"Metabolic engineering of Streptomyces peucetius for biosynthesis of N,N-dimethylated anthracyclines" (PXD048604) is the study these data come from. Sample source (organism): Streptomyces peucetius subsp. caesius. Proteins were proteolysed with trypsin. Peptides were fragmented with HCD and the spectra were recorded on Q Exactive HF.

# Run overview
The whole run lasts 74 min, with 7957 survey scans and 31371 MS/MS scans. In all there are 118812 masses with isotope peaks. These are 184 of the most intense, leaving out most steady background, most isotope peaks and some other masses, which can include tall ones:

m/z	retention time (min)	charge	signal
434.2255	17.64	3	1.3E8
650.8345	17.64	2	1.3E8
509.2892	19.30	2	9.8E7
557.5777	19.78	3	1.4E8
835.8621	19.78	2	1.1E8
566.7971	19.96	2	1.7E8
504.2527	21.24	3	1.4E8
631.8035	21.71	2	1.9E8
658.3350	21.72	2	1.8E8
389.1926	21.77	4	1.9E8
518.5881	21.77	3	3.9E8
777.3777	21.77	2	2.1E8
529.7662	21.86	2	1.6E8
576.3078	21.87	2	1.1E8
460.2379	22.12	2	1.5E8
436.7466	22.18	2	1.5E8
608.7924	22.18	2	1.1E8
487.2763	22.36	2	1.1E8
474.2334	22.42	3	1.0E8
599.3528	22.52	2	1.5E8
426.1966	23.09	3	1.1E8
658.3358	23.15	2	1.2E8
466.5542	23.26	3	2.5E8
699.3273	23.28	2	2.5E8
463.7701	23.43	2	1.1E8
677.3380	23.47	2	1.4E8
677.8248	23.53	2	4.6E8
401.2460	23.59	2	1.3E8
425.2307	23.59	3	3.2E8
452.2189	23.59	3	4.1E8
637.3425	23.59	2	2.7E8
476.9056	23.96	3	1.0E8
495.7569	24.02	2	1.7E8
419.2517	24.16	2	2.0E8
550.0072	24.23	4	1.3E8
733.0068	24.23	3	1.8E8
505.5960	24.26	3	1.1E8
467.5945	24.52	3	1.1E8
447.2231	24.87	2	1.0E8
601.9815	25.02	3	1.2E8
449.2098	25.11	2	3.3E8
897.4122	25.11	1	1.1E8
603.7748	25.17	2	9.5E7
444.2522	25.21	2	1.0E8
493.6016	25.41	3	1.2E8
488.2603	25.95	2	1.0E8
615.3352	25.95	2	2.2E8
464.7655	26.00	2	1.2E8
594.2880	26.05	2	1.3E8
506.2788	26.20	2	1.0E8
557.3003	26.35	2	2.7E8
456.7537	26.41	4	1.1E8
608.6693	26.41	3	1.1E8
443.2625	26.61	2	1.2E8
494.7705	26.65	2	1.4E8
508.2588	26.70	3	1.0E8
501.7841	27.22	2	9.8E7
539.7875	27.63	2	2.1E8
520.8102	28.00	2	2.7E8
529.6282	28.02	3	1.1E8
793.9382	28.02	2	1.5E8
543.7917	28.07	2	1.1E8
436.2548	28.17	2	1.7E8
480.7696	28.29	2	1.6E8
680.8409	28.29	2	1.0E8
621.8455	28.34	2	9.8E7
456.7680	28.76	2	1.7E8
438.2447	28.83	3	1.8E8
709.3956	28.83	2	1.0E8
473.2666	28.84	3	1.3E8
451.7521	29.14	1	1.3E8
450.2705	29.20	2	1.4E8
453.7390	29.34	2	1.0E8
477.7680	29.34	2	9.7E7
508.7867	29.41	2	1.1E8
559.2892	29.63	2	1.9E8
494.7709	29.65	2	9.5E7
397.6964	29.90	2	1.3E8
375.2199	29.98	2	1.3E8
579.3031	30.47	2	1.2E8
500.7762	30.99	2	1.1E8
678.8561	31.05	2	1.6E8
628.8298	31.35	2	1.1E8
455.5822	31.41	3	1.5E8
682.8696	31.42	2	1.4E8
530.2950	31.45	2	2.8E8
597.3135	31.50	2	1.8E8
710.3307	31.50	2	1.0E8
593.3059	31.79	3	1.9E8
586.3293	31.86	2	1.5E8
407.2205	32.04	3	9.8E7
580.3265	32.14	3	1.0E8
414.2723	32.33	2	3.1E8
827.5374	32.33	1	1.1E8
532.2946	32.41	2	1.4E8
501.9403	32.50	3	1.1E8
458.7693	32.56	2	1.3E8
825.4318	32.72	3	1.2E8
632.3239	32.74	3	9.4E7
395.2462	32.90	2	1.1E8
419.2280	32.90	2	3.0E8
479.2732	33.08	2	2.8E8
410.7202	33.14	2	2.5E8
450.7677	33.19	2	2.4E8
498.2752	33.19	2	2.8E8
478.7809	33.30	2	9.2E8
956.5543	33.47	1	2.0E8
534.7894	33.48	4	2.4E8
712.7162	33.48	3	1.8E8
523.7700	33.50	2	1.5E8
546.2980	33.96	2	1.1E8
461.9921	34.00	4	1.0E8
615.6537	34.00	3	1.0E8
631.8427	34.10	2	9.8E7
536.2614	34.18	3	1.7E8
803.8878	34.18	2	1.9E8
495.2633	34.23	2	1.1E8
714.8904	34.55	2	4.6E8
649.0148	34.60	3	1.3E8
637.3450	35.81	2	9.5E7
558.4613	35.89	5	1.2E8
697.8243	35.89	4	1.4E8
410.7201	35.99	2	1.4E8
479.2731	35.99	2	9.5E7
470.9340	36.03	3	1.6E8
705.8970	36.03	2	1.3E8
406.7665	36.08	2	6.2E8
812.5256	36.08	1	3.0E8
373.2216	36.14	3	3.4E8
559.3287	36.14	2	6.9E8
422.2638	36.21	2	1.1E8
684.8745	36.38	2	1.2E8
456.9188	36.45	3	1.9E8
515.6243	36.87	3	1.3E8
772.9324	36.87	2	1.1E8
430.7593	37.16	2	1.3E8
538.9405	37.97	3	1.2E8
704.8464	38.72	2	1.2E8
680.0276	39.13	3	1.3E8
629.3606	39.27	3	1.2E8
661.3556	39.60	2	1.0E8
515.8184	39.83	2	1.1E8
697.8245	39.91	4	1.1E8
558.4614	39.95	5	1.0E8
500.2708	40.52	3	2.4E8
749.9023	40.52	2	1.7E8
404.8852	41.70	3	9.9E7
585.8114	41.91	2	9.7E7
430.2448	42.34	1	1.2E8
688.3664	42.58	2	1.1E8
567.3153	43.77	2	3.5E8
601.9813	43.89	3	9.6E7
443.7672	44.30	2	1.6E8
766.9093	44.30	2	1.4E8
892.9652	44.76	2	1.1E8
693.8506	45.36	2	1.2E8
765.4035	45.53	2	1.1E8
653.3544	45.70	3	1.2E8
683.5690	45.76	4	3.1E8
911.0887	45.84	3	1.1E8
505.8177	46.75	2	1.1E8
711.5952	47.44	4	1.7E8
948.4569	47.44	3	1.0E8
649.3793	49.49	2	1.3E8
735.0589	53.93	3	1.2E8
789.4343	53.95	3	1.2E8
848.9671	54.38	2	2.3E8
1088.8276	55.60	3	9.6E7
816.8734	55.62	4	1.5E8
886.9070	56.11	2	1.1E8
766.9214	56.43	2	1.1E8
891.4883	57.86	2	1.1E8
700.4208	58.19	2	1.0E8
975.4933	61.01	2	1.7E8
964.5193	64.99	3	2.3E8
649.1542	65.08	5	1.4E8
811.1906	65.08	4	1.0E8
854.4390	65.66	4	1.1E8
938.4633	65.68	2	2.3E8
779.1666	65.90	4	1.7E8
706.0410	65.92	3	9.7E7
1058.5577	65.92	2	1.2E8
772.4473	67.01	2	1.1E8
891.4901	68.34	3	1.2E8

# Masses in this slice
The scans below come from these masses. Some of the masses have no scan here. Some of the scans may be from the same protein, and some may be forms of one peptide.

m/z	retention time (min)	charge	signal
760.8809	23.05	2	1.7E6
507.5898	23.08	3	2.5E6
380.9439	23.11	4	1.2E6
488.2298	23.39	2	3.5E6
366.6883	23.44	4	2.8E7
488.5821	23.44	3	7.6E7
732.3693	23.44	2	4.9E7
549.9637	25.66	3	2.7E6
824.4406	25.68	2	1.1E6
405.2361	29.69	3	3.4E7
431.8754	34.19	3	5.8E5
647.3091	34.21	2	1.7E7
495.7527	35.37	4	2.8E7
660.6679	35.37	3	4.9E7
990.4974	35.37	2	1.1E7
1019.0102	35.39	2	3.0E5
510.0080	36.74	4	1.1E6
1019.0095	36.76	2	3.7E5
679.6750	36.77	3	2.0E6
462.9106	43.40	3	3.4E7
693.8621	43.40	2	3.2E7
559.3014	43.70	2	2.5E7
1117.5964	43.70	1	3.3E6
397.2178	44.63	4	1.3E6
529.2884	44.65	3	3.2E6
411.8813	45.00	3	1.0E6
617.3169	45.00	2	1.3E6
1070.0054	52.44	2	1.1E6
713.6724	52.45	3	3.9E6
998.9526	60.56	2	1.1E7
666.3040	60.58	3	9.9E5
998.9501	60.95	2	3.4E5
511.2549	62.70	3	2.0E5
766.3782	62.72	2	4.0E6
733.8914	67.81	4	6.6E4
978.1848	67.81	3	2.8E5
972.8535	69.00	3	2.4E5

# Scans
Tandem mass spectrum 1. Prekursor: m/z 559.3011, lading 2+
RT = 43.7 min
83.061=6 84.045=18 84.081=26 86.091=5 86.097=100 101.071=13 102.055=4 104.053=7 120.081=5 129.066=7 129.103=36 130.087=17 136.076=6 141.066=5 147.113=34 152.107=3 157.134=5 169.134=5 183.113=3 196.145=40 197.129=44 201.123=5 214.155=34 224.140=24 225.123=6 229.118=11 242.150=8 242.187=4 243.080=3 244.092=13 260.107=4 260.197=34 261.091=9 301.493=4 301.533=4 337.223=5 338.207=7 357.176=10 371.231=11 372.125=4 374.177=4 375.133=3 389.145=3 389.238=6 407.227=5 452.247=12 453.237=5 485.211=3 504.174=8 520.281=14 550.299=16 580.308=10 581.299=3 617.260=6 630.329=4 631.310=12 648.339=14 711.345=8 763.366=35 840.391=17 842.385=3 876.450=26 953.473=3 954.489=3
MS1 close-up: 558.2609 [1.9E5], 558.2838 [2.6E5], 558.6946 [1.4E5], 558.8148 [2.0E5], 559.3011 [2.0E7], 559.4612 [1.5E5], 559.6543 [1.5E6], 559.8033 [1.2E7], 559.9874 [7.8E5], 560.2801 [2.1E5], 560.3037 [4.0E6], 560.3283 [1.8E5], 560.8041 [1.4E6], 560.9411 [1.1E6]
Ion assignments: [(147.113, "y1"), (260.197, "y2"), (389.238, "y3"), (520.281, "y4"), (648.339, "y5"), (763.366, "y6"), (876.450, "y7"), (242.150, "b2"), (129.103, "y1-18"), (130.087, "y1-17"), (242.187, "y2-18"), (371.231, "y3-18"), (630.329, "y5-18"), (631.310, "y5-17"), (224.140, "b2-18"), (225.123, "b2-17"), (337.223, "b3-18"), (338.207, "b3-17"), (452.247, "b4-18"), (453.237, "b4-17"), (580.308, "b5-18"), (581.299, "b5-17"), (711.345, "b6-18"), (840.391, "b7-18"), (953.473, "b8-18"), (101.071, "a1"), (214.155, "a2"), (550.299, "prec-18^2"), (201.123, "int(LD-28)"), (229.118, "int(LD)"), (243.080, "int(ME-18)"), (244.092, "int(DQ)"), (260.107, "int(QM)"), (261.091, "int(ME)"), (357.176, "int(LDQ)"), (374.177, "int(MEL)"), (375.133, "int(DQM)"), (504.174, "int(DQME)"), (84.045, "immonium E-18"), (84.081, "immonium K-17"), (86.097, "immonium L/I"), (102.055, "immonium E"), (104.053, "immonium M")]
Suggested sequence: QLLDQMELK (prob. 99%)
Source protein: YbjN domain-containing protein (OGH68_19580, A0ABY6I9Q7)

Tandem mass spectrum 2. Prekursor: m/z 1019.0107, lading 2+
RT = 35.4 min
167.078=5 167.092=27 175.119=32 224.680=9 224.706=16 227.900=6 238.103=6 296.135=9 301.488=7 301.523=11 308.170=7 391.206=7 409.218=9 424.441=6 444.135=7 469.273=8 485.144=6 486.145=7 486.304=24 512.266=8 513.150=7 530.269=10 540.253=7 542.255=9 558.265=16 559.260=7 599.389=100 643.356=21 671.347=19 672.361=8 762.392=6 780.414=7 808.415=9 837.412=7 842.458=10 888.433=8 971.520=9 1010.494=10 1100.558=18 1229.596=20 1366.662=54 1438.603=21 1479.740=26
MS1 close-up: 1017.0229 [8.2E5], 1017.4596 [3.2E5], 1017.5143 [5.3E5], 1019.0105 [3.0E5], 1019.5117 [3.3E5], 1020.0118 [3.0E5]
Ion assignments: [(175.119, "y1"), (486.304, "y4"), (599.389, "y5"), (842.458, "y8"), (971.520, "y9"), (1100.558, "y10"), (1229.596, "y11"), (1366.662, "y12"), (1479.740, "y13"), (837.412, "y14^2"), (558.265, "b4"), (671.347, "b5"), (808.415, "b6"), (1438.603, "b12"), (469.273, "y4-17"), (540.253, "b4-18"), (530.269, "a4"), (643.356, "a5"), (780.414, "a6"), (1010.494, "prec-17^2"), (296.135, "int(TH[+57.0215])"), (308.170, "int(H[+57.0215]L)"), (391.206, "int(TH[+57.0215]L-18)"), (409.218, "int(TH[+57.0215]L)")]
Suggested sequence: VYTH[+57.0215]LHEEEGADLPTIR (prob. 55%); or [+57.0215]-VYTHLHEEEGADLPTIR (prob. 20%)
Source protein: YbjN domain-containing protein (OGH68_19580, A0ABY6I9Q7), if the peptide is right

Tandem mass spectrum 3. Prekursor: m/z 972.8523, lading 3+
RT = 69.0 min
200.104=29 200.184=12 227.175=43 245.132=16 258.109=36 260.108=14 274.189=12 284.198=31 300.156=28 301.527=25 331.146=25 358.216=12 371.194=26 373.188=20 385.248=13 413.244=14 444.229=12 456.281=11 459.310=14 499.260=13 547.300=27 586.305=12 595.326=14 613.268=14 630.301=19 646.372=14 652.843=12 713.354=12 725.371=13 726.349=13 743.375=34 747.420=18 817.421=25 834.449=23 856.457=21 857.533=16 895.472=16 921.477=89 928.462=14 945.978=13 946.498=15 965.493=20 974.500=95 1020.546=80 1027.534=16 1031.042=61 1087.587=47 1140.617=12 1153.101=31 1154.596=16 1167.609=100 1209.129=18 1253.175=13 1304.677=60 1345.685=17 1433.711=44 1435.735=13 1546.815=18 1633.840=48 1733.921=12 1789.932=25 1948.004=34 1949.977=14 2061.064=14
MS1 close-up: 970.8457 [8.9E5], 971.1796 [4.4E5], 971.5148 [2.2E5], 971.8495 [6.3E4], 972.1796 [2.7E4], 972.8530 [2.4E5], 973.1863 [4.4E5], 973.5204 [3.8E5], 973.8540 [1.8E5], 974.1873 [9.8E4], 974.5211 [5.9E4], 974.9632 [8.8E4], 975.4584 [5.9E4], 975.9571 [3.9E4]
Ion assignments: [(274.189, "y2"), (547.300, "y4"), (646.372, "y5"), (747.420, "y6"), (834.449, "y7"), (921.477, "y8"), (1020.546, "y9"), (1167.609, "y10"), (1304.677, "y11"), (652.843, "y11^2"), (1433.711, "y12"), (1546.815, "y13"), (1633.840, "y14"), (817.421, "y14^2"), (1789.932, "y16"), (895.472, "y16^2"), (945.978, "y17^2"), (1948.004, "y18"), (974.500, "y18^2"), (2061.064, "y19"), (1031.042, "y19^2"), (1087.587, "y20^2"), (1153.101, "y21^2"), (1345.685, "y25^2"), (227.175, "b2"), (284.198, "b3"), (413.244, "b4"), (743.375, "b7"), (856.457, "b8"), (965.493, "y18-18^2"), (725.371, "b7-18"), (726.349, "b7-17"), (385.248, "a4"), (200.104, "int(AQ)"), (245.132, "int(ML)"), (258.109, "int(GEA)"), (260.108, "int(QM)"), (300.156, "int(IGE)"), (331.146, "int(AQM)"), (358.216, "int(MLI)"), (371.194, "int(IGEA)"), (373.188, "int(QML)"), (444.229, "int(AQML)")]
Suggested sequence: LIGEAQMLIGTGVSLEHFVSSTVSWVR (prob. 99%)
Source protein: YbjN domain-containing protein (OGH68_19580, A0ABY6I9Q7)

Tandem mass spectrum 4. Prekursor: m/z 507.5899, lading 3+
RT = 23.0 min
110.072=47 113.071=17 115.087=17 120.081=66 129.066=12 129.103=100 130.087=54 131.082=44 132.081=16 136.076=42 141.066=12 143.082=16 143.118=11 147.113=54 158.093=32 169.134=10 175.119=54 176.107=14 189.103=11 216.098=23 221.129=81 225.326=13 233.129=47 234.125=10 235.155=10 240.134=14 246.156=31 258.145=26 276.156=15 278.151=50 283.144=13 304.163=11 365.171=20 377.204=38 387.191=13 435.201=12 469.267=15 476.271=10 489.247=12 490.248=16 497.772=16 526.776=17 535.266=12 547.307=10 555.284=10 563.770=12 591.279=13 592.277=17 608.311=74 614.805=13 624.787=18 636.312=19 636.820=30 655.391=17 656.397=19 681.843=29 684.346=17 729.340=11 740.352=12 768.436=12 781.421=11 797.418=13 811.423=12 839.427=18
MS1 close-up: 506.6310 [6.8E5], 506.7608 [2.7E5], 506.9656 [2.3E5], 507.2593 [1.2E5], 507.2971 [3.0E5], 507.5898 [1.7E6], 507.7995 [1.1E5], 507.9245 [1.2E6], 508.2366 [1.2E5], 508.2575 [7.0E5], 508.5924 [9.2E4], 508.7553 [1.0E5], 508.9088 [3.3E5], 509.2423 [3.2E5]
Ion assignments: [(147.113, "y1"), (276.156, "y2"), (377.204, "y3"), (189.103, "y3^2"), (476.271, "y4"), (547.307, "y5"), (781.421, "y7"), (469.267, "y8^2"), (526.776, "y9^2"), (608.311, "y10^2"), (681.843, "y11^2"), (129.103, "y1-18"), (130.087, "y1-17"), (258.145, "y2-18"), (563.770, "b9-18^2"), (131.082, "a1"), (278.151, "a2"), (435.201, "int(YDR)"), (110.072, "immonium H"), (120.081, "immonium F"), (136.076, "immonium Y")]
Suggested sequence: [+57.0215]-TFYDRPHAVTEK (prob. 85%)
Source protein: YbjN domain-containing protein (OGH68_19580, A0ABY6I9Q7)

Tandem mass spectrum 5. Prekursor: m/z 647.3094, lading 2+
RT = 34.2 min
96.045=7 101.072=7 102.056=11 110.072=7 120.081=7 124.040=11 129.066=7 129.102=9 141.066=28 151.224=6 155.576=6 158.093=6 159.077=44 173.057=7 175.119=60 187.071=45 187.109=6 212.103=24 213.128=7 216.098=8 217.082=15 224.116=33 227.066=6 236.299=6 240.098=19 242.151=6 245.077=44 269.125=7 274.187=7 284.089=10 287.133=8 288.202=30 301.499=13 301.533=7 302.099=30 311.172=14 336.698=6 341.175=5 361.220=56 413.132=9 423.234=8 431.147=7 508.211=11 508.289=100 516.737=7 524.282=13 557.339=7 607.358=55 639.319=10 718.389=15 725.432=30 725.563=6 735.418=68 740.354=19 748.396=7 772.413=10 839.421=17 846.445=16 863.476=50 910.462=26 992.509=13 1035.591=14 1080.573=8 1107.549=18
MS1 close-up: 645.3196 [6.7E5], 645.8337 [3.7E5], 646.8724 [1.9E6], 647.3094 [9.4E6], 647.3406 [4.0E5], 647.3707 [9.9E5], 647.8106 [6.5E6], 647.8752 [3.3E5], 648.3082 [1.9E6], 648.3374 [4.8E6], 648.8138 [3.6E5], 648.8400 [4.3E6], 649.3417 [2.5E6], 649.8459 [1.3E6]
Ion assignments: [(175.119, "y1"), (274.187, "y2"), (361.220, "y3"), (508.289, "y4"), (607.358, "y5"), (735.418, "y6"), (863.476, "y7"), (992.509, "y8"), (1107.549, "y9"), (187.071, "b2"), (302.099, "b3"), (431.147, "b4"), (158.093, "y1-17"), (718.389, "y6-17"), (846.445, "y7-17"), (423.234, "y7-18^2"), (284.089, "b3-18"), (413.132, "b4-18"), (159.077, "a2"), (187.109, "int(SV)"), (217.082, "int(EN[+0.9840]-28)"), (227.066, "int(EN[+0.9840]-18)"), (245.077, "int(EN[+0.9840])"), (101.072, "immonium Q"), (102.056, "immonium E"), (120.081, "immonium F")]
Suggested sequence: GEN[+0.9840]EQQVFSVR (prob. 99%)
Source protein: YbjN domain-containing protein (OGH68_19580, A0ABY6I9Q7)

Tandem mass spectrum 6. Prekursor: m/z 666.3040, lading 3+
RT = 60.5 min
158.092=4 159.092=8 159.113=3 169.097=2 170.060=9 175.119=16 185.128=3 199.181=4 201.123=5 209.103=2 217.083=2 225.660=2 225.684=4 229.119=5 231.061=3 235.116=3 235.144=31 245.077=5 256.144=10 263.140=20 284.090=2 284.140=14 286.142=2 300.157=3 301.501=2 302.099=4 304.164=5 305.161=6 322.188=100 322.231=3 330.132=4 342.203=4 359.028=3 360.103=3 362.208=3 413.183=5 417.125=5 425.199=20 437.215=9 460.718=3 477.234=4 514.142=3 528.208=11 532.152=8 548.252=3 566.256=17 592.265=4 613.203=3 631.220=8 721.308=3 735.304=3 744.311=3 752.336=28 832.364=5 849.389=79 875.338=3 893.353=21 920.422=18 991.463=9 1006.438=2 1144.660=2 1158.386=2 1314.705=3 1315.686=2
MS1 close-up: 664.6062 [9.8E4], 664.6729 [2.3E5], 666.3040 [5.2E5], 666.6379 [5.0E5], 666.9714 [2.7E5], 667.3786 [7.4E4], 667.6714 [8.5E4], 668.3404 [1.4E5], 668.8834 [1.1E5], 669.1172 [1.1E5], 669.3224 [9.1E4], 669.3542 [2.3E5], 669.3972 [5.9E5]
Ion assignments: [(175.119, "y1"), (322.188, "y2"), (437.215, "y3"), (566.256, "y4"), (752.336, "y5"), (849.389, "y6"), (425.199, "y6^2"), (920.422, "y7"), (460.718, "y7^2"), (991.463, "y8"), (263.140, "b2"), (362.208, "b3"), (477.234, "b4"), (592.265, "b5"), (721.308, "b6"), (893.353, "b8"), (1006.438, "b9"), (158.092, "y1-17"), (305.161, "y2-17"), (548.252, "y4-18"), (735.304, "y5-17"), (832.364, "y6-17"), (875.338, "b8-18"), (235.144, "a2"), (169.097, "int(AP)"), (185.128, "int(LA)"), (201.123, "int(DL-28)"), (217.083, "int(DE-28)"), (229.119, "int(DL)"), (231.061, "int(DD)"), (245.077, "int(DE)"), (256.144, "int(PW-28)"), (284.090, "int(DEG-18)"), (284.140, "int(PW)"), (286.142, "int(GDL)"), (300.157, "int(DLA)"), (302.099, "int(DEG)"), (330.132, "int(VDD)"), (360.103, "int(DDE)"), (413.183, "int(PWE)"), (417.125, "int(DDEG)"), (528.208, "int(PWED)"), (159.092, "immonium W")]
Suggested sequence: YVVDDEGDLAAPWEDFR (prob. 99%)
Source protein: YbjN domain-containing protein (OGH68_19580, A0ABY6I9Q7)

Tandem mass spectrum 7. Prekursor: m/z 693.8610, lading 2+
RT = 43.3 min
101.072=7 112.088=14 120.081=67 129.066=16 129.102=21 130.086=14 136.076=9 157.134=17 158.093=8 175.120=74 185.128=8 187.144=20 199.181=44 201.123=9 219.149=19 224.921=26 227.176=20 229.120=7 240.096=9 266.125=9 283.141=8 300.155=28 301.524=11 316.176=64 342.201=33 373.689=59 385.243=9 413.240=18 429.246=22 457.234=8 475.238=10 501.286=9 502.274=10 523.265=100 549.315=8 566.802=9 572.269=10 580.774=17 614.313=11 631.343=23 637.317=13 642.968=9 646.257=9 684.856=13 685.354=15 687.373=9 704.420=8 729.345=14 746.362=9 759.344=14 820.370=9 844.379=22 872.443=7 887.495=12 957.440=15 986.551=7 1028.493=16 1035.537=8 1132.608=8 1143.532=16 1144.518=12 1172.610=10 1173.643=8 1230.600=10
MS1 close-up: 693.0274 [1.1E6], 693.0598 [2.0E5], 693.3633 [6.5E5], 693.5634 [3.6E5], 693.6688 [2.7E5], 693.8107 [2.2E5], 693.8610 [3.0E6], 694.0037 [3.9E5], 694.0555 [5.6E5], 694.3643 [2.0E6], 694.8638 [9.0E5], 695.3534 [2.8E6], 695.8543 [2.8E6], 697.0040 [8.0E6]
Ion assignments: [(175.120, "y1"), (631.343, "y4"), (746.362, "y5"), (373.689, "y5^2"), (523.265, "y8^2"), (580.774, "y9^2"), (637.317, "y10^2"), (227.176, "b2"), (342.201, "b3"), (413.240, "b4"), (158.093, "y1-17"), (614.313, "y4-17"), (729.345, "y5-17"), (844.379, "y6-17"), (1028.493, "y8-17"), (1143.532, "y9-17"), (572.269, "y9-17^2"), (199.181, "a2"), (385.243, "a4"), (684.856, "prec-18^2"), (685.354, "prec-17^2"), (157.134, "int(AI-28)"), (185.128, "int(AI)"), (201.123, "int(LD-28)"), (229.120, "int(LD)"), (300.155, "int(LDA)"), (457.234, "int(WNR)"), (112.088, "immonium R-17")]
Suggested sequence: ILDAIDDWNRR (prob. 99%)
Source protein: YbjN domain-containing protein (OGH68_19580, A0ABY6I9Q7)

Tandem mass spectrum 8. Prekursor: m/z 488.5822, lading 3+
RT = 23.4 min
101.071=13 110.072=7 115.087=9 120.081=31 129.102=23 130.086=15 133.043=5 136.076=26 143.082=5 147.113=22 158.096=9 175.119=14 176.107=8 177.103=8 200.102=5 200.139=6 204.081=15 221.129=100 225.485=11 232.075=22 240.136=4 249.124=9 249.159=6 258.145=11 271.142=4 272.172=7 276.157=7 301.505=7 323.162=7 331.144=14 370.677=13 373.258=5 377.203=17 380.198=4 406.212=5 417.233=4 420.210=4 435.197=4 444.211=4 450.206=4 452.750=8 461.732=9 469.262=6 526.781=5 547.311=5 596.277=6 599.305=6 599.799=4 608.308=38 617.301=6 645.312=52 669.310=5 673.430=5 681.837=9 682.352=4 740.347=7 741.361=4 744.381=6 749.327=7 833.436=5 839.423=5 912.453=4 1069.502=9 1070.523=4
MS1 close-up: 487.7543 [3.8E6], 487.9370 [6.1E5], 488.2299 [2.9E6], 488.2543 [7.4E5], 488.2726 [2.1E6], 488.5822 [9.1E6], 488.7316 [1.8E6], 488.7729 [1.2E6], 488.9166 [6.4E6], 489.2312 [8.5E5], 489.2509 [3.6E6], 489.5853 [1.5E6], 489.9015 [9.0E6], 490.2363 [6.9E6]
Relative to scan 4, the neutral mass is about 57.02 Da lighter. The peaks in common include that scan's y1, y2, y3, y5, y8^2, y9^2, y10^2 and y11^2.
Ion assignments: [(147.113, "y1"), (276.157, "y2"), (377.203, "y3"), (547.311, "y5"), (469.262, "y8^2"), (526.781, "y9^2"), (608.308, "y10^2"), (681.837, "y11^2"), (249.124, "b2"), (129.102, "y1-18"), (130.086, "y1-17"), (258.145, "y2-18"), (599.305, "y10-18^2"), (599.799, "y10-17^2"), (450.206, "b7-18^2"), (1070.523, "b9-17"), (221.129, "a2"), (435.197, "int(YDR)"), (110.072, "immonium H"), (120.081, "immonium F"), (136.076, "immonium Y")]
Suggested sequence: TFYDRPHAVTEK (prob. 99%)
Source protein: YbjN domain-containing protein (OGH68_19580, A0ABY6I9Q7)

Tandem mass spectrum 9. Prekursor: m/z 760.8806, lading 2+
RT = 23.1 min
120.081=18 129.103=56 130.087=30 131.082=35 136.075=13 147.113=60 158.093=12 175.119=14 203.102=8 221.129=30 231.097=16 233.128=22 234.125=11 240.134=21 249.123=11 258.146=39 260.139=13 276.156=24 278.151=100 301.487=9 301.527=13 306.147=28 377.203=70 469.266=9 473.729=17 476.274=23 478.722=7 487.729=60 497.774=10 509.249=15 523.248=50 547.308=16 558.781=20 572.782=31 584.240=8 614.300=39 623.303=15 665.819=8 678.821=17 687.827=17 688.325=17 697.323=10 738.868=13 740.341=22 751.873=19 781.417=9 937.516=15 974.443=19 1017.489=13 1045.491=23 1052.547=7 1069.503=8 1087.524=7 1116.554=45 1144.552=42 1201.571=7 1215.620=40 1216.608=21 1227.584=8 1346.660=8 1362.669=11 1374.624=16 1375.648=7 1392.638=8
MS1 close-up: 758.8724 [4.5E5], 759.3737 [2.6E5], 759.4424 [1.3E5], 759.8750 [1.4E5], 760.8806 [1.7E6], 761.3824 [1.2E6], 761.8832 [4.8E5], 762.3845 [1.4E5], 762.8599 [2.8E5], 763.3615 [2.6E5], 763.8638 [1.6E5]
The same neutral mass as scan 4, in a different charge state and at about the same time. Recurring here: that scan's y1, y2, y3, y4, y5, y7 and y8^2.
Ion assignments: [(147.113, "y1"), (276.156, "y2"), (377.203, "y3"), (476.274, "y4"), (547.308, "y5"), (781.417, "y7"), (937.516, "y8"), (469.266, "y8^2"), (1052.547, "y9"), (1215.620, "y10"), (1362.669, "y11"), (306.147, "b2"), (584.240, "b4"), (740.341, "b5"), (974.443, "b7"), (487.729, "b7^2"), (1045.491, "b8"), (523.248, "b8^2"), (1144.552, "b9"), (572.782, "b9^2"), (623.303, "b10^2"), (1374.624, "b11"), (687.827, "b11^2"), (129.103, "y1-18"), (130.087, "y1-17"), (258.146, "y2-18"), (478.722, "b7-18^2"), (1227.584, "b10-18"), (614.300, "b10-18^2"), (678.821, "b11-18^2"), (131.082, "a1"), (278.151, "a2"), (1017.489, "a8"), (1116.554, "a9"), (1346.660, "a11"), (751.873, "prec-18^2"), (203.102, "int(TE-28)"), (231.097, "int(TE)"), (120.081, "immonium F"), (136.075, "immonium Y"), (688.325, "b11^2+i")]
Suggested sequence: [+57.0215]-TFYDRPHAVTEK (prob. 85%)
Source protein: YbjN domain-containing protein (OGH68_19580, A0ABY6I9Q7)

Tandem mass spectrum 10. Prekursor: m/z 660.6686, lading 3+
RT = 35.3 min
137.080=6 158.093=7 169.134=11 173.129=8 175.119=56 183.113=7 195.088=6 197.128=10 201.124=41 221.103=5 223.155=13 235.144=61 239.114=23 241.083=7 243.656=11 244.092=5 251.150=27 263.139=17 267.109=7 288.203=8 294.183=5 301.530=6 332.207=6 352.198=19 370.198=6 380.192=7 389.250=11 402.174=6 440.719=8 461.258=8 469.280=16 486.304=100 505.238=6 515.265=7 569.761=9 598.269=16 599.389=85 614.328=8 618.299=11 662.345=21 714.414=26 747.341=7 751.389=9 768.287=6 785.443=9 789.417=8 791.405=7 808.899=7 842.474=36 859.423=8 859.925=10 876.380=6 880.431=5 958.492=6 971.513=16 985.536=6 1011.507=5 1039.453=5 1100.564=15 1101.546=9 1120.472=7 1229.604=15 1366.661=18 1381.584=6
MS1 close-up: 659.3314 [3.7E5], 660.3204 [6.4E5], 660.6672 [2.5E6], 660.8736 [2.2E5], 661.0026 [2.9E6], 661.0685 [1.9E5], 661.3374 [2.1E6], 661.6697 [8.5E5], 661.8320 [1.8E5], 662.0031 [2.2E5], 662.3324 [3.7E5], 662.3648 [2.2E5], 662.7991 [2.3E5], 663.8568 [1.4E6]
Ion assignments: [(175.119, "y1"), (288.203, "y2"), (389.250, "y3"), (486.304, "y4"), (243.656, "y4^2"), (599.389, "y5"), (714.414, "y6"), (785.443, "y7"), (842.474, "y8"), (971.513, "y9"), (1100.564, "y10"), (1229.604, "y11"), (1366.661, "y12"), (808.899, "y14^2"), (859.423, "y15^2"), (263.139, "b2"), (614.328, "b5"), (751.389, "b6"), (880.431, "b7"), (440.719, "b7^2"), (505.238, "b8^2"), (569.761, "b9^2"), (598.269, "b10^2"), (1381.584, "b12"), (158.093, "y1-17"), (469.280, "y4-17"), (235.144, "a2"), (221.103, "int(TH-18)"), (223.155, "int(HL-28)"), (239.114, "int(TH)"), (244.092, "int(GAD)"), (251.150, "int(HL)"), (267.109, "int(HE)"), (352.198, "int(THL)"), (380.192, "int(LHE)"), (402.174, "int(YTH)"), (859.925, "y15^2+i")]
Suggested sequence: VYTHLHEEEGADLPTIR (prob. 99%)
Source protein: YbjN domain-containing protein (OGH68_19580, A0ABY6I9Q7)

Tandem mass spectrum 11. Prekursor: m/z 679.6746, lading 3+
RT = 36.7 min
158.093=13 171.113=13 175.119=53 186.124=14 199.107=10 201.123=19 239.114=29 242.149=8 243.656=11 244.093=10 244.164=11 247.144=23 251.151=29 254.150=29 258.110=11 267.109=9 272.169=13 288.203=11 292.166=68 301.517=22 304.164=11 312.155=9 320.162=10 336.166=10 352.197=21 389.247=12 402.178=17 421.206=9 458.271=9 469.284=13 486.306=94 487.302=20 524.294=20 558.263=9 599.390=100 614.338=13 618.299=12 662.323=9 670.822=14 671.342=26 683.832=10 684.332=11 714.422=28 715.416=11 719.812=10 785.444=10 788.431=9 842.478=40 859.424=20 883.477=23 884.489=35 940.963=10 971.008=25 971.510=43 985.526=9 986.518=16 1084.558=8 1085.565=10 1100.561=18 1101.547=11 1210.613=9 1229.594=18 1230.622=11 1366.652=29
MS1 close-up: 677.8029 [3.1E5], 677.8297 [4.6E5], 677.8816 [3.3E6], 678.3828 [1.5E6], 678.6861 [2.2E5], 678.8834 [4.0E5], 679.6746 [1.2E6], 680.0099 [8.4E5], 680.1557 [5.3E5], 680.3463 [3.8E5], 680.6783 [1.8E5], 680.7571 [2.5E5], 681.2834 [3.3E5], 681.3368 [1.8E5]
Compared with scan 10, this peptide measures about 57.02 Da heavier. Shared peaks include that scan's y6, y7, y8, y9, y10, y11, y12 and y15^2. Shifted by that mass: scan 10's b2 to 320.162, b5 to 671.342.
Ion assignments: [(175.119, "y1"), (288.203, "y2"), (389.247, "y3"), (486.306, "y4"), (243.656, "y4^2"), (599.390, "y5"), (714.422, "y6"), (785.444, "y7"), (842.478, "y8"), (971.510, "y9"), (1100.561, "y10"), (1229.594, "y11"), (1366.652, "y12"), (683.832, "y12^2"), (859.424, "y15^2"), (940.963, "y16^2"), (320.162, "b2"), (421.206, "b3"), (558.263, "b4"), (671.342, "b5"), (719.812, "b12^2"), (158.093, "y1-17"), (186.124, "y3-18^2"), (469.284, "y4-17"), (292.166, "a2"), (171.113, "int(PT-28)"), (199.107, "int(PT)"), (239.114, "int(TH)"), (244.093, "int(GAD)"), (251.151, "int(HL)"), (258.110, "int(EGA)"), (267.109, "int(HE)"), (352.197, "int(THL)"), (402.178, "int(YTH)"), (684.332, "y12^2+i")]
Suggested sequence: [+57.0215]-VYTHLHEEEGADLPTIR (prob. 90%)
Source protein: YbjN domain-containing protein (OGH68_19580, A0ABY6I9Q7)

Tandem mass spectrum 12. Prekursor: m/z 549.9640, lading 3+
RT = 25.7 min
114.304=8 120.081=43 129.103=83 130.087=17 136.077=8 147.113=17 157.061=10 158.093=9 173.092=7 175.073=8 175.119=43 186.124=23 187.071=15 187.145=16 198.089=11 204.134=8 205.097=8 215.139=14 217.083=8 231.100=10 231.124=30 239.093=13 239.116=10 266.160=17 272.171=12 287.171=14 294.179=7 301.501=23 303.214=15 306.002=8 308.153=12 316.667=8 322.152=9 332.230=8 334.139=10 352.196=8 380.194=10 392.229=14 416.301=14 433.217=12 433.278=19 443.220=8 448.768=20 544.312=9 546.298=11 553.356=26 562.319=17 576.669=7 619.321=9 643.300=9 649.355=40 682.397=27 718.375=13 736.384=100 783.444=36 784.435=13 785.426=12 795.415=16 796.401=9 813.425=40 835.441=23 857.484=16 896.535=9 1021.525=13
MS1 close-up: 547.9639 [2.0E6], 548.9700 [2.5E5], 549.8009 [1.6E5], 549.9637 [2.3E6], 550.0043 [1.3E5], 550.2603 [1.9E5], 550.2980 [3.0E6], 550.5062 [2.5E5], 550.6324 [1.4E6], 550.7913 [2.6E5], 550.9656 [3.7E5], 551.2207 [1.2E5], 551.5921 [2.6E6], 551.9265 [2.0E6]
Ion assignments: [(147.113, "y1"), (332.230, "y3"), (433.278, "y4"), (562.319, "y5"), (649.355, "y6"), (736.384, "y7"), (1021.525, "y10"), (266.160, "b2"), (813.425, "b7"), (129.103, "y1-18"), (130.087, "y1-17"), (544.312, "y5-18"), (316.667, "y6-17^2"), (718.375, "y7-18"), (795.415, "b7-18"), (796.401, "b7-17"), (785.426, "a7"), (287.171, "int(TGK)"), (334.139, "int(FGE)"), (352.196, "int(HTI)"), (120.081, "immonium F")]
Suggested sequence: KHTIFGEVSSETGKK (prob. 99%)

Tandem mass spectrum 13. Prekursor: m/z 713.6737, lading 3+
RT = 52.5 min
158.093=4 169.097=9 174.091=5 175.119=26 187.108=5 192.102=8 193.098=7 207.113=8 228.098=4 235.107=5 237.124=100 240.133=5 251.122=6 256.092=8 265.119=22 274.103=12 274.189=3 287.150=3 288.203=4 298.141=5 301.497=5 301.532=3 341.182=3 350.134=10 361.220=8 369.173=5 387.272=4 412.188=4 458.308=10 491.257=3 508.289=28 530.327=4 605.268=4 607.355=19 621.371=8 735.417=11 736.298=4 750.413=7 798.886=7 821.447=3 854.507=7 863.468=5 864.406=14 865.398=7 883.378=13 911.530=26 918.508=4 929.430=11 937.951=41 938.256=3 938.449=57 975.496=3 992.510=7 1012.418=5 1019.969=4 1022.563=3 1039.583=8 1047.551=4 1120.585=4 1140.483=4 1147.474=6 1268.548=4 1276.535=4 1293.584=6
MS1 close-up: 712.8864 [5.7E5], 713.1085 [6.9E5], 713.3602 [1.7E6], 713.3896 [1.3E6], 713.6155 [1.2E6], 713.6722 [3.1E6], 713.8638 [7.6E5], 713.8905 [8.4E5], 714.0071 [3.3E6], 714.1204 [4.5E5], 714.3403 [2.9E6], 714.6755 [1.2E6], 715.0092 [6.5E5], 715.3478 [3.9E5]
Relative to scan 5, the neutral mass is about 845.40 Da heavier. Shared peaks include that scan's y1, y2, y3, y4, y5, y6, y7 and y8. Moved by the same mass: scan 5's b3 to 1147.474 (b9 here), b4 to 1276.535 (b10 here).
Ion assignments: [(175.119, "y1"), (274.189, "y2"), (361.220, "y3"), (508.289, "y4"), (607.355, "y5"), (735.417, "y6"), (863.468, "y7"), (992.510, "y8"), (1293.584, "y11"), (798.886, "y13^2"), (864.406, "y14^2"), (937.951, "y15^2"), (265.119, "b2"), (412.188, "b3"), (1147.474, "b9"), (1276.535, "b10"), (158.093, "y1-17"), (491.257, "y4-17"), (975.496, "y8-17"), (929.430, "y15-17^2"), (237.124, "a2"), (169.097, "int(SV-18)"), (187.108, "int(SV)"), (207.113, "int(FS-28)"), (235.107, "int(FS)"), (938.449, "y15^2+i")]
Suggested sequence: TYFMFRGEN[+0.9840]EQQVFSVR (prob. 95%)
Source protein: YbjN domain-containing protein (OGH68_19580, A0ABY6I9Q7)

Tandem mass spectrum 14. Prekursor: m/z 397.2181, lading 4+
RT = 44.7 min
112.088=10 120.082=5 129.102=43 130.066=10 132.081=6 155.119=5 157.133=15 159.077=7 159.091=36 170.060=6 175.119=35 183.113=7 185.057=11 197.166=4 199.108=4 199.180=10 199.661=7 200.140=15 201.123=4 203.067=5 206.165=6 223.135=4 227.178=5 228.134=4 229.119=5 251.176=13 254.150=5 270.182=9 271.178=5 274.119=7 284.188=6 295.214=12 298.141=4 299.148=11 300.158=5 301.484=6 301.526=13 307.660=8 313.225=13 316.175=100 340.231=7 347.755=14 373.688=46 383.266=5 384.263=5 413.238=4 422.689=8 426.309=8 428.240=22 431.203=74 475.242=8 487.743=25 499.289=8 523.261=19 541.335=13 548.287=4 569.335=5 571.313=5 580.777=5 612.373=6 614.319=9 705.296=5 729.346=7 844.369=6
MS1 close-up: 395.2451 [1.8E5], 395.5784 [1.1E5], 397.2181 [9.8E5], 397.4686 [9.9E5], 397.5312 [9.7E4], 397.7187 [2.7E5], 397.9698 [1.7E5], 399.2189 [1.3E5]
Relative to scan 7, the neutral mass is about 199.14 Da heavier. Recurring here: that scan's y1, y5^2, y8^2 and y9^2. Shifted by that mass: that scan's b2 to 426.309 (b4 here), b3 to 541.335 (b5 here), b4 to 612.373 (b6 here).
Ion assignments: [(175.119, "y1"), (223.135, "y3^2"), (316.175, "y4^2"), (373.688, "y5^2"), (431.203, "y6^2"), (487.743, "y7^2"), (523.261, "y8^2"), (580.777, "y9^2"), (200.140, "b2"), (313.225, "b3"), (426.309, "b4"), (541.335, "b5"), (612.373, "b6"), (428.240, "y3-17"), (614.319, "y4-17"), (307.660, "y4-17^2"), (729.346, "y5-17"), (844.369, "y6-17"), (422.689, "y6-17^2"), (183.113, "b2-17"), (295.214, "b3-18"), (199.180, "int(IL-28)"), (201.123, "int(LD-28)"), (227.178, "int(IL)"), (229.119, "int(LD)"), (300.158, "int(LDA)"), (413.238, "int(ILDA)"), (112.088, "immonium R-17"), (159.091, "immonium W")]
Suggested sequence: AKILDAIDDWNRR (prob. 99%)
Source protein: YbjN domain-containing protein (OGH68_19580, A0ABY6I9Q7)

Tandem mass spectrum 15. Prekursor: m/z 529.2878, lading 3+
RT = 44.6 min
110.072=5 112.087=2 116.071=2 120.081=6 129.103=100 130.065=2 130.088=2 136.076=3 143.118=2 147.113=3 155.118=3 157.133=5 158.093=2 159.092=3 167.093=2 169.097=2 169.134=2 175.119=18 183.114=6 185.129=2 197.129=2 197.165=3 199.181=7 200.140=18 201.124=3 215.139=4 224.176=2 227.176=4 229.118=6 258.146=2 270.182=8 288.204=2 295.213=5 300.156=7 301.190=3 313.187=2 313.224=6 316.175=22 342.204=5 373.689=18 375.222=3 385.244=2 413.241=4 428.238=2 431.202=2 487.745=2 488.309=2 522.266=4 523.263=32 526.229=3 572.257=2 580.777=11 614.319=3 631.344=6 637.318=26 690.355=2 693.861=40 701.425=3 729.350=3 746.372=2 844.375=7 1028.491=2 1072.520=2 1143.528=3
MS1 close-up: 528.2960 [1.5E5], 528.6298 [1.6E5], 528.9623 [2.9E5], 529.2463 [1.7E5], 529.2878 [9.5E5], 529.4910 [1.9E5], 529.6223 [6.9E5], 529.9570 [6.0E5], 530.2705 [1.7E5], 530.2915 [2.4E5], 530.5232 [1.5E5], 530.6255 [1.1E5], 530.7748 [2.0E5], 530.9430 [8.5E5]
Same neutral mass as scan 14, in a different charge state and at about the same time. Recurring here: scan 14's b3, y1, y4^2, y5^2, y6^2, y7^2, y8^2 and y9^2.
Ion assignments: [(175.119, "y1"), (631.344, "y4"), (316.175, "y4^2"), (746.372, "y5"), (373.689, "y5^2"), (431.202, "y6^2"), (487.745, "y7^2"), (523.263, "y8^2"), (580.777, "y9^2"), (637.318, "y10^2"), (693.861, "y11^2"), (200.140, "b2"), (313.224, "b3"), (158.093, "y1-17"), (428.238, "y3-17"), (614.319, "y4-17"), (729.350, "y5-17"), (844.375, "y6-17"), (1028.491, "y8-17"), (1143.528, "y9-17"), (183.114, "b2-17"), (295.213, "b3-18"), (157.133, "int(AI-28)"), (185.129, "int(AI)"), (199.181, "int(IL-28)"), (201.124, "int(LD-28)"), (227.176, "int(IL)"), (229.118, "int(LD)"), (300.156, "int(LDA)"), (342.204, "int(ILD)"), (413.241, "int(ILDA)"), (572.257, "int(DWNR)"), (112.087, "immonium R-17"), (159.092, "immonium W")]
Suggested sequence: AKILDAIDDWNRR (prob. 99%)
Source protein: YbjN domain-containing protein (OGH68_19580, A0ABY6I9Q7)

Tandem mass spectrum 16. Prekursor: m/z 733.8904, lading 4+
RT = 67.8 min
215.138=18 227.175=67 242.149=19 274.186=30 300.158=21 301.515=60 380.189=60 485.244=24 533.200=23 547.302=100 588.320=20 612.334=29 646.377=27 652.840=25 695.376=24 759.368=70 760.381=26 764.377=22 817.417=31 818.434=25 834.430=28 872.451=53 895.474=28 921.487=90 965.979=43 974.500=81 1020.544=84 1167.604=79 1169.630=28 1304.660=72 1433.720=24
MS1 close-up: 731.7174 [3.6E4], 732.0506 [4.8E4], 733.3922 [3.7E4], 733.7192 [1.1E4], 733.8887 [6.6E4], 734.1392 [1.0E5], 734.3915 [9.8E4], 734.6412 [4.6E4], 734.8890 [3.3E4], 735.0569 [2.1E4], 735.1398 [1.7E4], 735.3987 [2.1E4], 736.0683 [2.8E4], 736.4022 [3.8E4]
Relative to scan 3, this peptide measures about 16.00 Da heavier. Shared peaks include scan 3's y9, y10, y11, y11^2, y12, y14^2, y16^2 and y18^2. Moved by the same mass: scan 3's b7 to 759.368, b8 to 872.451.
Ion assignments: [(274.186, "y2"), (547.302, "y4"), (921.487, "y8"), (1020.544, "y9"), (1167.604, "y10"), (1304.660, "y11"), (652.840, "y11^2"), (1433.720, "y12"), (817.417, "y14^2"), (895.474, "y16^2"), (974.500, "y18^2"), (227.175, "b2"), (612.334, "b6"), (759.368, "b7"), (872.451, "b8"), (965.979, "y18-17^2"), (695.376, "b7-64"), (300.158, "int(IGE)"), (380.189, "int(LEH)")]
Suggested sequence: LIGEAQM[+15.9949]LIGTGVSLEHFVSSTVSWVR (prob. 99%)
Source protein: YbjN domain-containing protein (OGH68_19580, A0ABY6I9Q7)

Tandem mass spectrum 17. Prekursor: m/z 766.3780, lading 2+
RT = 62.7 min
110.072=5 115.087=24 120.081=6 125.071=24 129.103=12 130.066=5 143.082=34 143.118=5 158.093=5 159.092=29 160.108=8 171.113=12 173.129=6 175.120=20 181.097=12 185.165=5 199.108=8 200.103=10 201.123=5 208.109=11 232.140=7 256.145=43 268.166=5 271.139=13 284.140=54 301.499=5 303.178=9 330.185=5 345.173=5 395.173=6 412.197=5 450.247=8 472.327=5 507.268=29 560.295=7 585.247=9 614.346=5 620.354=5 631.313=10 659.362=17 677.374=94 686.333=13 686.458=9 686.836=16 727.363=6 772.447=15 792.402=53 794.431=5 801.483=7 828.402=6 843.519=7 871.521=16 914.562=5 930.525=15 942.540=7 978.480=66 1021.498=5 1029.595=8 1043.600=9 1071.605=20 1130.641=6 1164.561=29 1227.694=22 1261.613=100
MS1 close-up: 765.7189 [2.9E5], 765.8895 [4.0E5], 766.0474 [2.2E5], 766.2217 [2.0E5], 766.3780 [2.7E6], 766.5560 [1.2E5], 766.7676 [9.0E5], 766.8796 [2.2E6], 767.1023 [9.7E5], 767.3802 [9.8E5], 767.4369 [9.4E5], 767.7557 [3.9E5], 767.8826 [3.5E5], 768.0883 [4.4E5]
Ion assignments: [(175.120, "y1"), (232.140, "y2"), (303.178, "y3"), (450.247, "y4"), (507.268, "y5"), (620.354, "y6"), (677.374, "y7"), (792.402, "y8"), (978.480, "y9"), (1164.561, "y10"), (1261.613, "y11"), (631.313, "y11^2"), (143.082, "b2"), (271.139, "b3"), (158.093, "y1-17"), (686.333, "y12-18^2"), (125.071, "b2-18"), (115.087, "a2"), (143.118, "int(GL-28)"), (171.113, "int(GL)"), (200.103, "int(AQ)"), (256.145, "int(PW-28)"), (284.140, "int(PW)"), (412.197, "int(QPW)"), (585.247, "int(PWWD)"), (120.081, "immonium F"), (159.092, "immonium W"), (686.836, "y12-18^2+i")]
Suggested sequence: AAQPWWDGLGFAGR (prob. 99%)

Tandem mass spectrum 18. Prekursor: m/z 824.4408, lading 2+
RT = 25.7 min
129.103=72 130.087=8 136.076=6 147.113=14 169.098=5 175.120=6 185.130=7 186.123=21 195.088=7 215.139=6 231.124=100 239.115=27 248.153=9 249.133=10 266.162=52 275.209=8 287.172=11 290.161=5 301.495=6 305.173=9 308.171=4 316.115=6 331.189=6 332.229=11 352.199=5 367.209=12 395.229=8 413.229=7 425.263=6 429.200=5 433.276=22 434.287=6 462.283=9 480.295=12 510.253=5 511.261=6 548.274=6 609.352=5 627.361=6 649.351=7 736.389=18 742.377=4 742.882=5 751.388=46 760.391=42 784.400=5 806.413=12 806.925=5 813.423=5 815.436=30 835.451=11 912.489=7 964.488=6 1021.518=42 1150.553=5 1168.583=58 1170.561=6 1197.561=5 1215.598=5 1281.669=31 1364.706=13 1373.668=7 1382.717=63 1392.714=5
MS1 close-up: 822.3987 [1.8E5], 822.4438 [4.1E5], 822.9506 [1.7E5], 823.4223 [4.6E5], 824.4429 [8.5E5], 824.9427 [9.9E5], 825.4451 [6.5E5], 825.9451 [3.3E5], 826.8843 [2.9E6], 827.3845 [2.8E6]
Same neutral mass as scan 12, in a different charge state and at about the same time. The peaks in common include scan 12's b2, b7, y1, y3, y4, y6, y7 and y10.
Ion assignments: [(147.113, "y1"), (275.209, "y2"), (332.229, "y3"), (433.276, "y4"), (649.351, "y6"), (736.389, "y7"), (835.451, "y8"), (964.488, "y9"), (1021.518, "y10"), (511.261, "y10^2"), (1168.583, "y11"), (1281.669, "y12"), (1382.717, "y13"), (760.391, "y14^2"), (266.162, "b2"), (367.209, "b3"), (480.295, "b4"), (627.361, "b5"), (813.423, "b7"), (912.489, "b8"), (1215.598, "b11"), (1373.668, "b13"), (751.388, "b14^2"), (129.103, "y1-18"), (130.087, "y1-17"), (1364.706, "y13-18"), (248.153, "b2-18"), (249.133, "b2-17"), (462.283, "b4-18"), (609.352, "b5-18"), (742.377, "b14-18^2"), (815.436, "prec-18^2"), (186.123, "int(GK)"), (215.139, "int(TI)"), (239.115, "int(HT)"), (287.172, "int(TGK)"), (352.199, "int(HTI)"), (742.882, "b14-18^2+i")]
Suggested sequence: KHTIFGEVSSETGKK (prob. 99%)

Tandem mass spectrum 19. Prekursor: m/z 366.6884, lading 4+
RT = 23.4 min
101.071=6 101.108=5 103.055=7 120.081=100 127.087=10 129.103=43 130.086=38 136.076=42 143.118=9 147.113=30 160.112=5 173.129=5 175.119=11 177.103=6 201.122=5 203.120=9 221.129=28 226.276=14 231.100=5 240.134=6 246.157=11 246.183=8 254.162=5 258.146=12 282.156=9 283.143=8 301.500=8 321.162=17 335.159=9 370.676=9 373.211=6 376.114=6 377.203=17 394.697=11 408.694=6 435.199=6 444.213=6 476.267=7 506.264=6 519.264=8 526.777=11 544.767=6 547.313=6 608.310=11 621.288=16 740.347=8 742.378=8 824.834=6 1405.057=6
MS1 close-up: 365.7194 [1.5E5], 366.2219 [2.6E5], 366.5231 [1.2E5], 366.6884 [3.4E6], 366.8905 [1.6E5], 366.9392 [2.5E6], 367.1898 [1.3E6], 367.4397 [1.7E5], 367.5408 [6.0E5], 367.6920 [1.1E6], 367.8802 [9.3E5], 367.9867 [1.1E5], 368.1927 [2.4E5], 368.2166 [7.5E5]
Same neutral mass as scan 8, at another charge and at about the same time. The peaks in common include scan 8's y1, y3, y5, y9^2 and y10^2.
Ion assignments: [(147.113, "y1"), (377.203, "y3"), (476.267, "y4"), (547.313, "y5"), (526.777, "y9^2"), (608.310, "y10^2"), (129.103, "y1-18"), (130.086, "y1-17"), (258.146, "y2-18"), (221.129, "a2"), (173.129, "int(VT-28)"), (201.122, "int(VT)"), (254.162, "int(RP)"), (435.199, "int(YDR)"), (101.108, "immonium K"), (120.081, "immonium F"), (136.076, "immonium Y")]
Suggested sequence: TFYDRPHAVTEK (prob. 99%)
Source protein: YbjN domain-containing protein (OGH68_19580, A0ABY6I9Q7)

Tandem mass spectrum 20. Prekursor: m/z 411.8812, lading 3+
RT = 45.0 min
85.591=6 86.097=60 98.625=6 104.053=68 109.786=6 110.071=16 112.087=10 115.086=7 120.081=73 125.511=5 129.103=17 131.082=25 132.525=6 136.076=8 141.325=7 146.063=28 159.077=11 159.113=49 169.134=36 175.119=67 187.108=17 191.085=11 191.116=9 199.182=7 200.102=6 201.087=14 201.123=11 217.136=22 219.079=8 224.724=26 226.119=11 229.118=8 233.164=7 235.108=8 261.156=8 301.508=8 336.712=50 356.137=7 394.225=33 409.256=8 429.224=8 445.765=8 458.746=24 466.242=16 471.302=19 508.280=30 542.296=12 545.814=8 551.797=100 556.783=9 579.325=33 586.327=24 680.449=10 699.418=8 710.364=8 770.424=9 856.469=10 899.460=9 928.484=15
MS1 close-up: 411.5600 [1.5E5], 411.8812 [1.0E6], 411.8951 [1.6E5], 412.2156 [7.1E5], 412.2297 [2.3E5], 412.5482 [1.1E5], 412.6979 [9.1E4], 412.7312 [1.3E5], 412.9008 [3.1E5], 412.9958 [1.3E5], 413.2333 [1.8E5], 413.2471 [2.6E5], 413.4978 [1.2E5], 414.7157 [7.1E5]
Ion assignments: [(175.119, "y1"), (336.712, "y5^2"), (394.225, "y6^2"), (458.746, "y7^2"), (508.280, "y8^2"), (551.797, "y9^2"), (219.079, "b2"), (429.224, "y3-17"), (770.424, "y6-17"), (899.460, "y7-17"), (191.085, "a2"), (159.113, "int(SV-28)"), (187.108, "int(SV)"), (201.123, "int(VE-28)"), (229.118, "int(VE)"), (86.097, "immonium L/I"), (104.053, "immonium M"), (112.087, "immonium R-17")]
Suggested sequence: MSVEDIIRDR (prob. 99%)

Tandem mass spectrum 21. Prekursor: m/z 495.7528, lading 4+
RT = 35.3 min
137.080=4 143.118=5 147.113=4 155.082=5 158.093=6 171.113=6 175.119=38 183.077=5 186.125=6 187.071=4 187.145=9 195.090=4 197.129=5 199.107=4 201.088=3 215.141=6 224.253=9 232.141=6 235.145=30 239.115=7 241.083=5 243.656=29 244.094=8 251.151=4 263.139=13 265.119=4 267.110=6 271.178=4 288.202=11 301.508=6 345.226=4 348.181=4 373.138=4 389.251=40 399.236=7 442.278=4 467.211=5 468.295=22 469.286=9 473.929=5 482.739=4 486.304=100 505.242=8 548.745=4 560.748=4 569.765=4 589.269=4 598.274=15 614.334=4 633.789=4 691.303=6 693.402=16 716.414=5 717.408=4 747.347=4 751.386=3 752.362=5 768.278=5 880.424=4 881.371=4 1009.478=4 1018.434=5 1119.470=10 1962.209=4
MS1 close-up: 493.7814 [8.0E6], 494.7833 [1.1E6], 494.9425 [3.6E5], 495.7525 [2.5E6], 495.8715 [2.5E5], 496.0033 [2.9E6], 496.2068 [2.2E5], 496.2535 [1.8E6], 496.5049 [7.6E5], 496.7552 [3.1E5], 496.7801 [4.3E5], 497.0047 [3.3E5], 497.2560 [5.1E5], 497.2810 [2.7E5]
Same neutral mass as scan 10, in a different charge state and at about the same time. Recurring here: that scan's b8^2, b9^2, b10^2, y1, y2, y3, y4 and y4^2.
Ion assignments: [(175.119, "y1"), (288.202, "y2"), (389.251, "y3"), (486.304, "y4"), (243.656, "y4^2"), (263.139, "b2"), (614.334, "b5"), (751.386, "b6"), (880.424, "b7"), (1009.478, "b8"), (505.242, "b8^2"), (569.765, "b9^2"), (598.274, "b10^2"), (633.789, "b11^2"), (691.303, "b12^2"), (158.093, "y1-17"), (271.178, "y2-17"), (186.125, "y3-18^2"), (468.295, "y4-18"), (560.748, "b9-18^2"), (589.269, "b10-18^2"), (235.145, "a2"), (171.113, "int(PT-28)"), (187.071, "int(EG)"), (187.145, "int(TI-28)"), (197.129, "int(TI-18)"), (199.107, "int(PT)"), (215.141, "int(TI)"), (239.115, "int(TH)"), (244.094, "int(GAD)"), (251.151, "int(HL)"), (265.119, "int(YT)"), (267.110, "int(HE)"), (373.138, "int(EGAD)")]
Suggested sequence: VYTHLHEEEGADLPTIR (prob. 99%)
Source protein: YbjN domain-containing protein (OGH68_19580, A0ABY6I9Q7)

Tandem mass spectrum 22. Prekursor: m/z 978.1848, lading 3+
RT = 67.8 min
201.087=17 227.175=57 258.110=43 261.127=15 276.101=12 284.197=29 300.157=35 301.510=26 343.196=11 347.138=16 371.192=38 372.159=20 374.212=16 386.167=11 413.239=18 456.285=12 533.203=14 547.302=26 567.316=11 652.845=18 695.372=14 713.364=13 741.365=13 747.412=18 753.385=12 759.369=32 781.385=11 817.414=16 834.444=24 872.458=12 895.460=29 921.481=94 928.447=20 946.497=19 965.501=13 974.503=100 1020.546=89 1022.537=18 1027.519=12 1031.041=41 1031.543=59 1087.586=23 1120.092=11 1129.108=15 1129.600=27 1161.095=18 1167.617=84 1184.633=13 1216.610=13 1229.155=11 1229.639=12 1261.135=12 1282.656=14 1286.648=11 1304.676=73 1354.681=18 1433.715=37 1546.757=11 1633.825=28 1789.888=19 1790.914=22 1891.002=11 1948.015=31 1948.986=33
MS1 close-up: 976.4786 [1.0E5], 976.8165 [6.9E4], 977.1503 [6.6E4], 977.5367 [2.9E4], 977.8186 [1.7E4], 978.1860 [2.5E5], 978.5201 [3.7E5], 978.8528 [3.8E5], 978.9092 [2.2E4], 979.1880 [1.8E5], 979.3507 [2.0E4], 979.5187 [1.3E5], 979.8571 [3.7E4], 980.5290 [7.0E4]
Same neutral mass as scan 16, in a different charge state and at about the same time. The peaks in common include that scan's y9, y10, y11, y11^2, y12, y14^2, y16^2 and y18^2.
Ion assignments: [(547.302, "y4"), (747.412, "y6"), (374.212, "y6^2"), (834.444, "y7"), (921.481, "y8"), (1020.546, "y9"), (1167.617, "y10"), (1304.676, "y11"), (652.845, "y11^2"), (1433.715, "y12"), (1633.825, "y14"), (817.414, "y14^2"), (895.460, "y16^2"), (1948.015, "y18"), (974.503, "y18^2"), (1031.041, "y19^2"), (1087.586, "y20^2"), (1161.095, "y21^2"), (227.175, "b2"), (284.197, "b3"), (413.239, "b4"), (759.369, "b7"), (872.458, "b8"), (1286.648, "y11-18"), (965.501, "y18-18^2"), (1022.537, "y19-17^2"), (1129.108, "y21-64^2"), (1216.610, "y22-17^2"), (695.372, "b7-64"), (741.365, "b7-18"), (1282.656, "b13-17"), (1184.633, "b23-18^2"), (201.087, "int(EA)"), (258.110, "int(GEA)"), (261.127, "int(M[+15.9949]L)"), (276.101, "int(QM[+15.9949])"), (300.157, "int(IGE)"), (347.138, "int(AQM[+15.9949])"), (371.192, "int(IGEA)"), (386.167, "int(GEAQ)"), (1031.543, "y19^2+i"), (1129.600, "y21-64^2+i")]
Suggested sequence: LIGEAQM[+15.9949]LIGTGVSLEHFVSSTVSWVR (prob. 99%)
Source protein: YbjN domain-containing protein (OGH68_19580, A0ABY6I9Q7)

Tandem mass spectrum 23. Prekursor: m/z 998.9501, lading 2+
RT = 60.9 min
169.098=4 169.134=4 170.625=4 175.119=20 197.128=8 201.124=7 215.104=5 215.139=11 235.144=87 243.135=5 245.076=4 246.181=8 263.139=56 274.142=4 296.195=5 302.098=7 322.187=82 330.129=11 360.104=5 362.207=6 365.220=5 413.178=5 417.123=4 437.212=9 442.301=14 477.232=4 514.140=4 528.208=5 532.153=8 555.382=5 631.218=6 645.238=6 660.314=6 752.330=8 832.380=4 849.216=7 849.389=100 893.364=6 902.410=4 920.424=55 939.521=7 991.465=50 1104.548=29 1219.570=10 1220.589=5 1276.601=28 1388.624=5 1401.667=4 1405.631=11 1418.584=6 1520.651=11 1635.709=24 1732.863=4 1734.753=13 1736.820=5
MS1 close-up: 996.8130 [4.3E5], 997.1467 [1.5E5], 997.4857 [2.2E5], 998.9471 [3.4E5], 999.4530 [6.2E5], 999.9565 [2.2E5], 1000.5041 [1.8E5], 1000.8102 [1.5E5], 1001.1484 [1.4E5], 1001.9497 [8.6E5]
The same neutral mass as scan 6, in a different charge state and at about the same time. Shared peaks include that scan's b8, y1, y2, y3, y5, y6, y7 and y8.
Ion assignments: [(175.119, "y1"), (322.187, "y2"), (437.212, "y3"), (752.330, "y5"), (849.389, "y6"), (920.424, "y7"), (991.465, "y8"), (1104.548, "y9"), (1219.570, "y10"), (1276.601, "y11"), (1405.631, "y12"), (1520.651, "y13"), (1635.709, "y14"), (1734.753, "y15"), (263.139, "b2"), (362.207, "b3"), (477.232, "b4"), (893.364, "b8"), (902.410, "y7-18"), (1388.624, "y12-17"), (235.144, "a2"), (169.098, "int(AP)"), (215.104, "int(VD)"), (245.076, "int(DE)"), (302.098, "int(DEG)"), (330.129, "int(VDD)"), (360.104, "int(DDE)"), (413.178, "int(PWE)"), (417.123, "int(DDEG)"), (528.208, "int(PWED)")]
Suggested sequence: YVVDDEGDLAAPWEDFR (prob. 99%)
Source protein: YbjN domain-containing protein (OGH68_19580, A0ABY6I9Q7)

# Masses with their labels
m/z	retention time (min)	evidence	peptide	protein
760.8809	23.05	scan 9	[+57.0215]-TFYDRPHAVTEK	YbjN domain-containing protein (A0ABY6I9Q7)
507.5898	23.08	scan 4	[+57.0215]-TFYDRPHAVTEK	YbjN domain-containing protein (A0ABY6I9Q7)
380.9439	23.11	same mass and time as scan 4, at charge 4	[+57.0215]-TFYDRPHAVTEK	YbjN domain-containing protein (A0ABY6I9Q7)
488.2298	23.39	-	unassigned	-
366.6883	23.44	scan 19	TFYDRPHAVTEK	YbjN domain-containing protein (A0ABY6I9Q7)
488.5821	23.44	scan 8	TFYDRPHAVTEK	YbjN domain-containing protein (A0ABY6I9Q7)
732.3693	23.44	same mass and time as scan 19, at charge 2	TFYDRPHAVTEK	YbjN domain-containing protein (A0ABY6I9Q7)
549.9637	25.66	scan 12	KHTIFGEVSSETGKK	-
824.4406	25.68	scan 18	KHTIFGEVSSETGKK	-
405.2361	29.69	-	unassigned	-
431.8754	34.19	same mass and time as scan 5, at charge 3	GEN[+0.9840]EQQVFSVR	YbjN domain-containing protein (A0ABY6I9Q7)
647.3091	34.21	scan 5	GEN[+0.9840]EQQVFSVR	YbjN domain-containing protein (A0ABY6I9Q7)
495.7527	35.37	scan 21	VYTHLHEEEGADLPTIR	YbjN domain-containing protein (A0ABY6I9Q7)
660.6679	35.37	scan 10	VYTHLHEEEGADLPTIR	YbjN domain-containing protein (A0ABY6I9Q7)
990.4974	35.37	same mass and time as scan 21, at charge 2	VYTHLHEEEGADLPTIR	YbjN domain-containing protein (A0ABY6I9Q7)
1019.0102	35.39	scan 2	VYTH[+57.0215]LHEEEGADLPTIR (uncertain)	YbjN domain-containing protein (A0ABY6I9Q7), if the peptide is right
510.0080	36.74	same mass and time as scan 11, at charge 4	[+57.0215]-VYTHLHEEEGADLPTIR	YbjN domain-containing protein (A0ABY6I9Q7)
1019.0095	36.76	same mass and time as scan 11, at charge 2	[+57.0215]-VYTHLHEEEGADLPTIR	YbjN domain-containing protein (A0ABY6I9Q7)
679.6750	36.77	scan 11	[+57.0215]-VYTHLHEEEGADLPTIR	YbjN domain-containing protein (A0ABY6I9Q7)
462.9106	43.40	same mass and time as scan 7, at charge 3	ILDAIDDWNRR	YbjN domain-containing protein (A0ABY6I9Q7)
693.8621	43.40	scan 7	ILDAIDDWNRR	YbjN domain-containing protein (A0ABY6I9Q7)
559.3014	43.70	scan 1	QLLDQMELK	YbjN domain-containing protein (A0ABY6I9Q7)
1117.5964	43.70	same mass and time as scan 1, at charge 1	QLLDQMELK	YbjN domain-containing protein (A0ABY6I9Q7)
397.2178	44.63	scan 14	AKILDAIDDWNRR	YbjN domain-containing protein (A0ABY6I9Q7)
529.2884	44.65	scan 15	AKILDAIDDWNRR	YbjN domain-containing protein (A0ABY6I9Q7)
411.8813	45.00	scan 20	MSVEDIIRDR	-
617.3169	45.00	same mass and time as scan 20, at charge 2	MSVEDIIRDR	-
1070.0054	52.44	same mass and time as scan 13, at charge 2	TYFMFRGEN[+0.9840]EQQVFSVR	YbjN domain-containing protein (A0ABY6I9Q7)
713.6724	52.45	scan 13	TYFMFRGEN[+0.9840]EQQVFSVR	YbjN domain-containing protein (A0ABY6I9Q7)
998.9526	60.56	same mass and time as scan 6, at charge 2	YVVDDEGDLAAPWEDFR	YbjN domain-containing protein (A0ABY6I9Q7)
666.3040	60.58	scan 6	YVVDDEGDLAAPWEDFR	YbjN domain-containing protein (A0ABY6I9Q7)
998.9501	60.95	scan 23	YVVDDEGDLAAPWEDFR	YbjN domain-containing protein (A0ABY6I9Q7)
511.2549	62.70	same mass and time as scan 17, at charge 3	AAQPWWDGLGFAGR	-
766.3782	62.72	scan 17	AAQPWWDGLGFAGR	-
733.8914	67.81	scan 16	LIGEAQM[+15.9949]LIGTGVSLEHFVSSTVSWVR	YbjN domain-containing protein (A0ABY6I9Q7)
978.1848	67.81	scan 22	LIGEAQM[+15.9949]LIGTGVSLEHFVSSTVSWVR	YbjN domain-containing protein (A0ABY6I9Q7)
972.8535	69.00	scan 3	LIGEAQMLIGTGVSLEHFVSSTVSWVR	YbjN domain-containing protein (A0ABY6I9Q7)

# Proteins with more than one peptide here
- Scans 1, 3, 4, 5, 6, 7, 8, 9, 10, 11, 13, 14, 15, 16, 19, 21, 22 and 23: 9 peptides of YbjN domain-containing protein (OGH68_19580, A0ABY6I9Q7). These scans cover residues 36-103 and 109-152 of its 179 residues. Scan 2 may belong here too.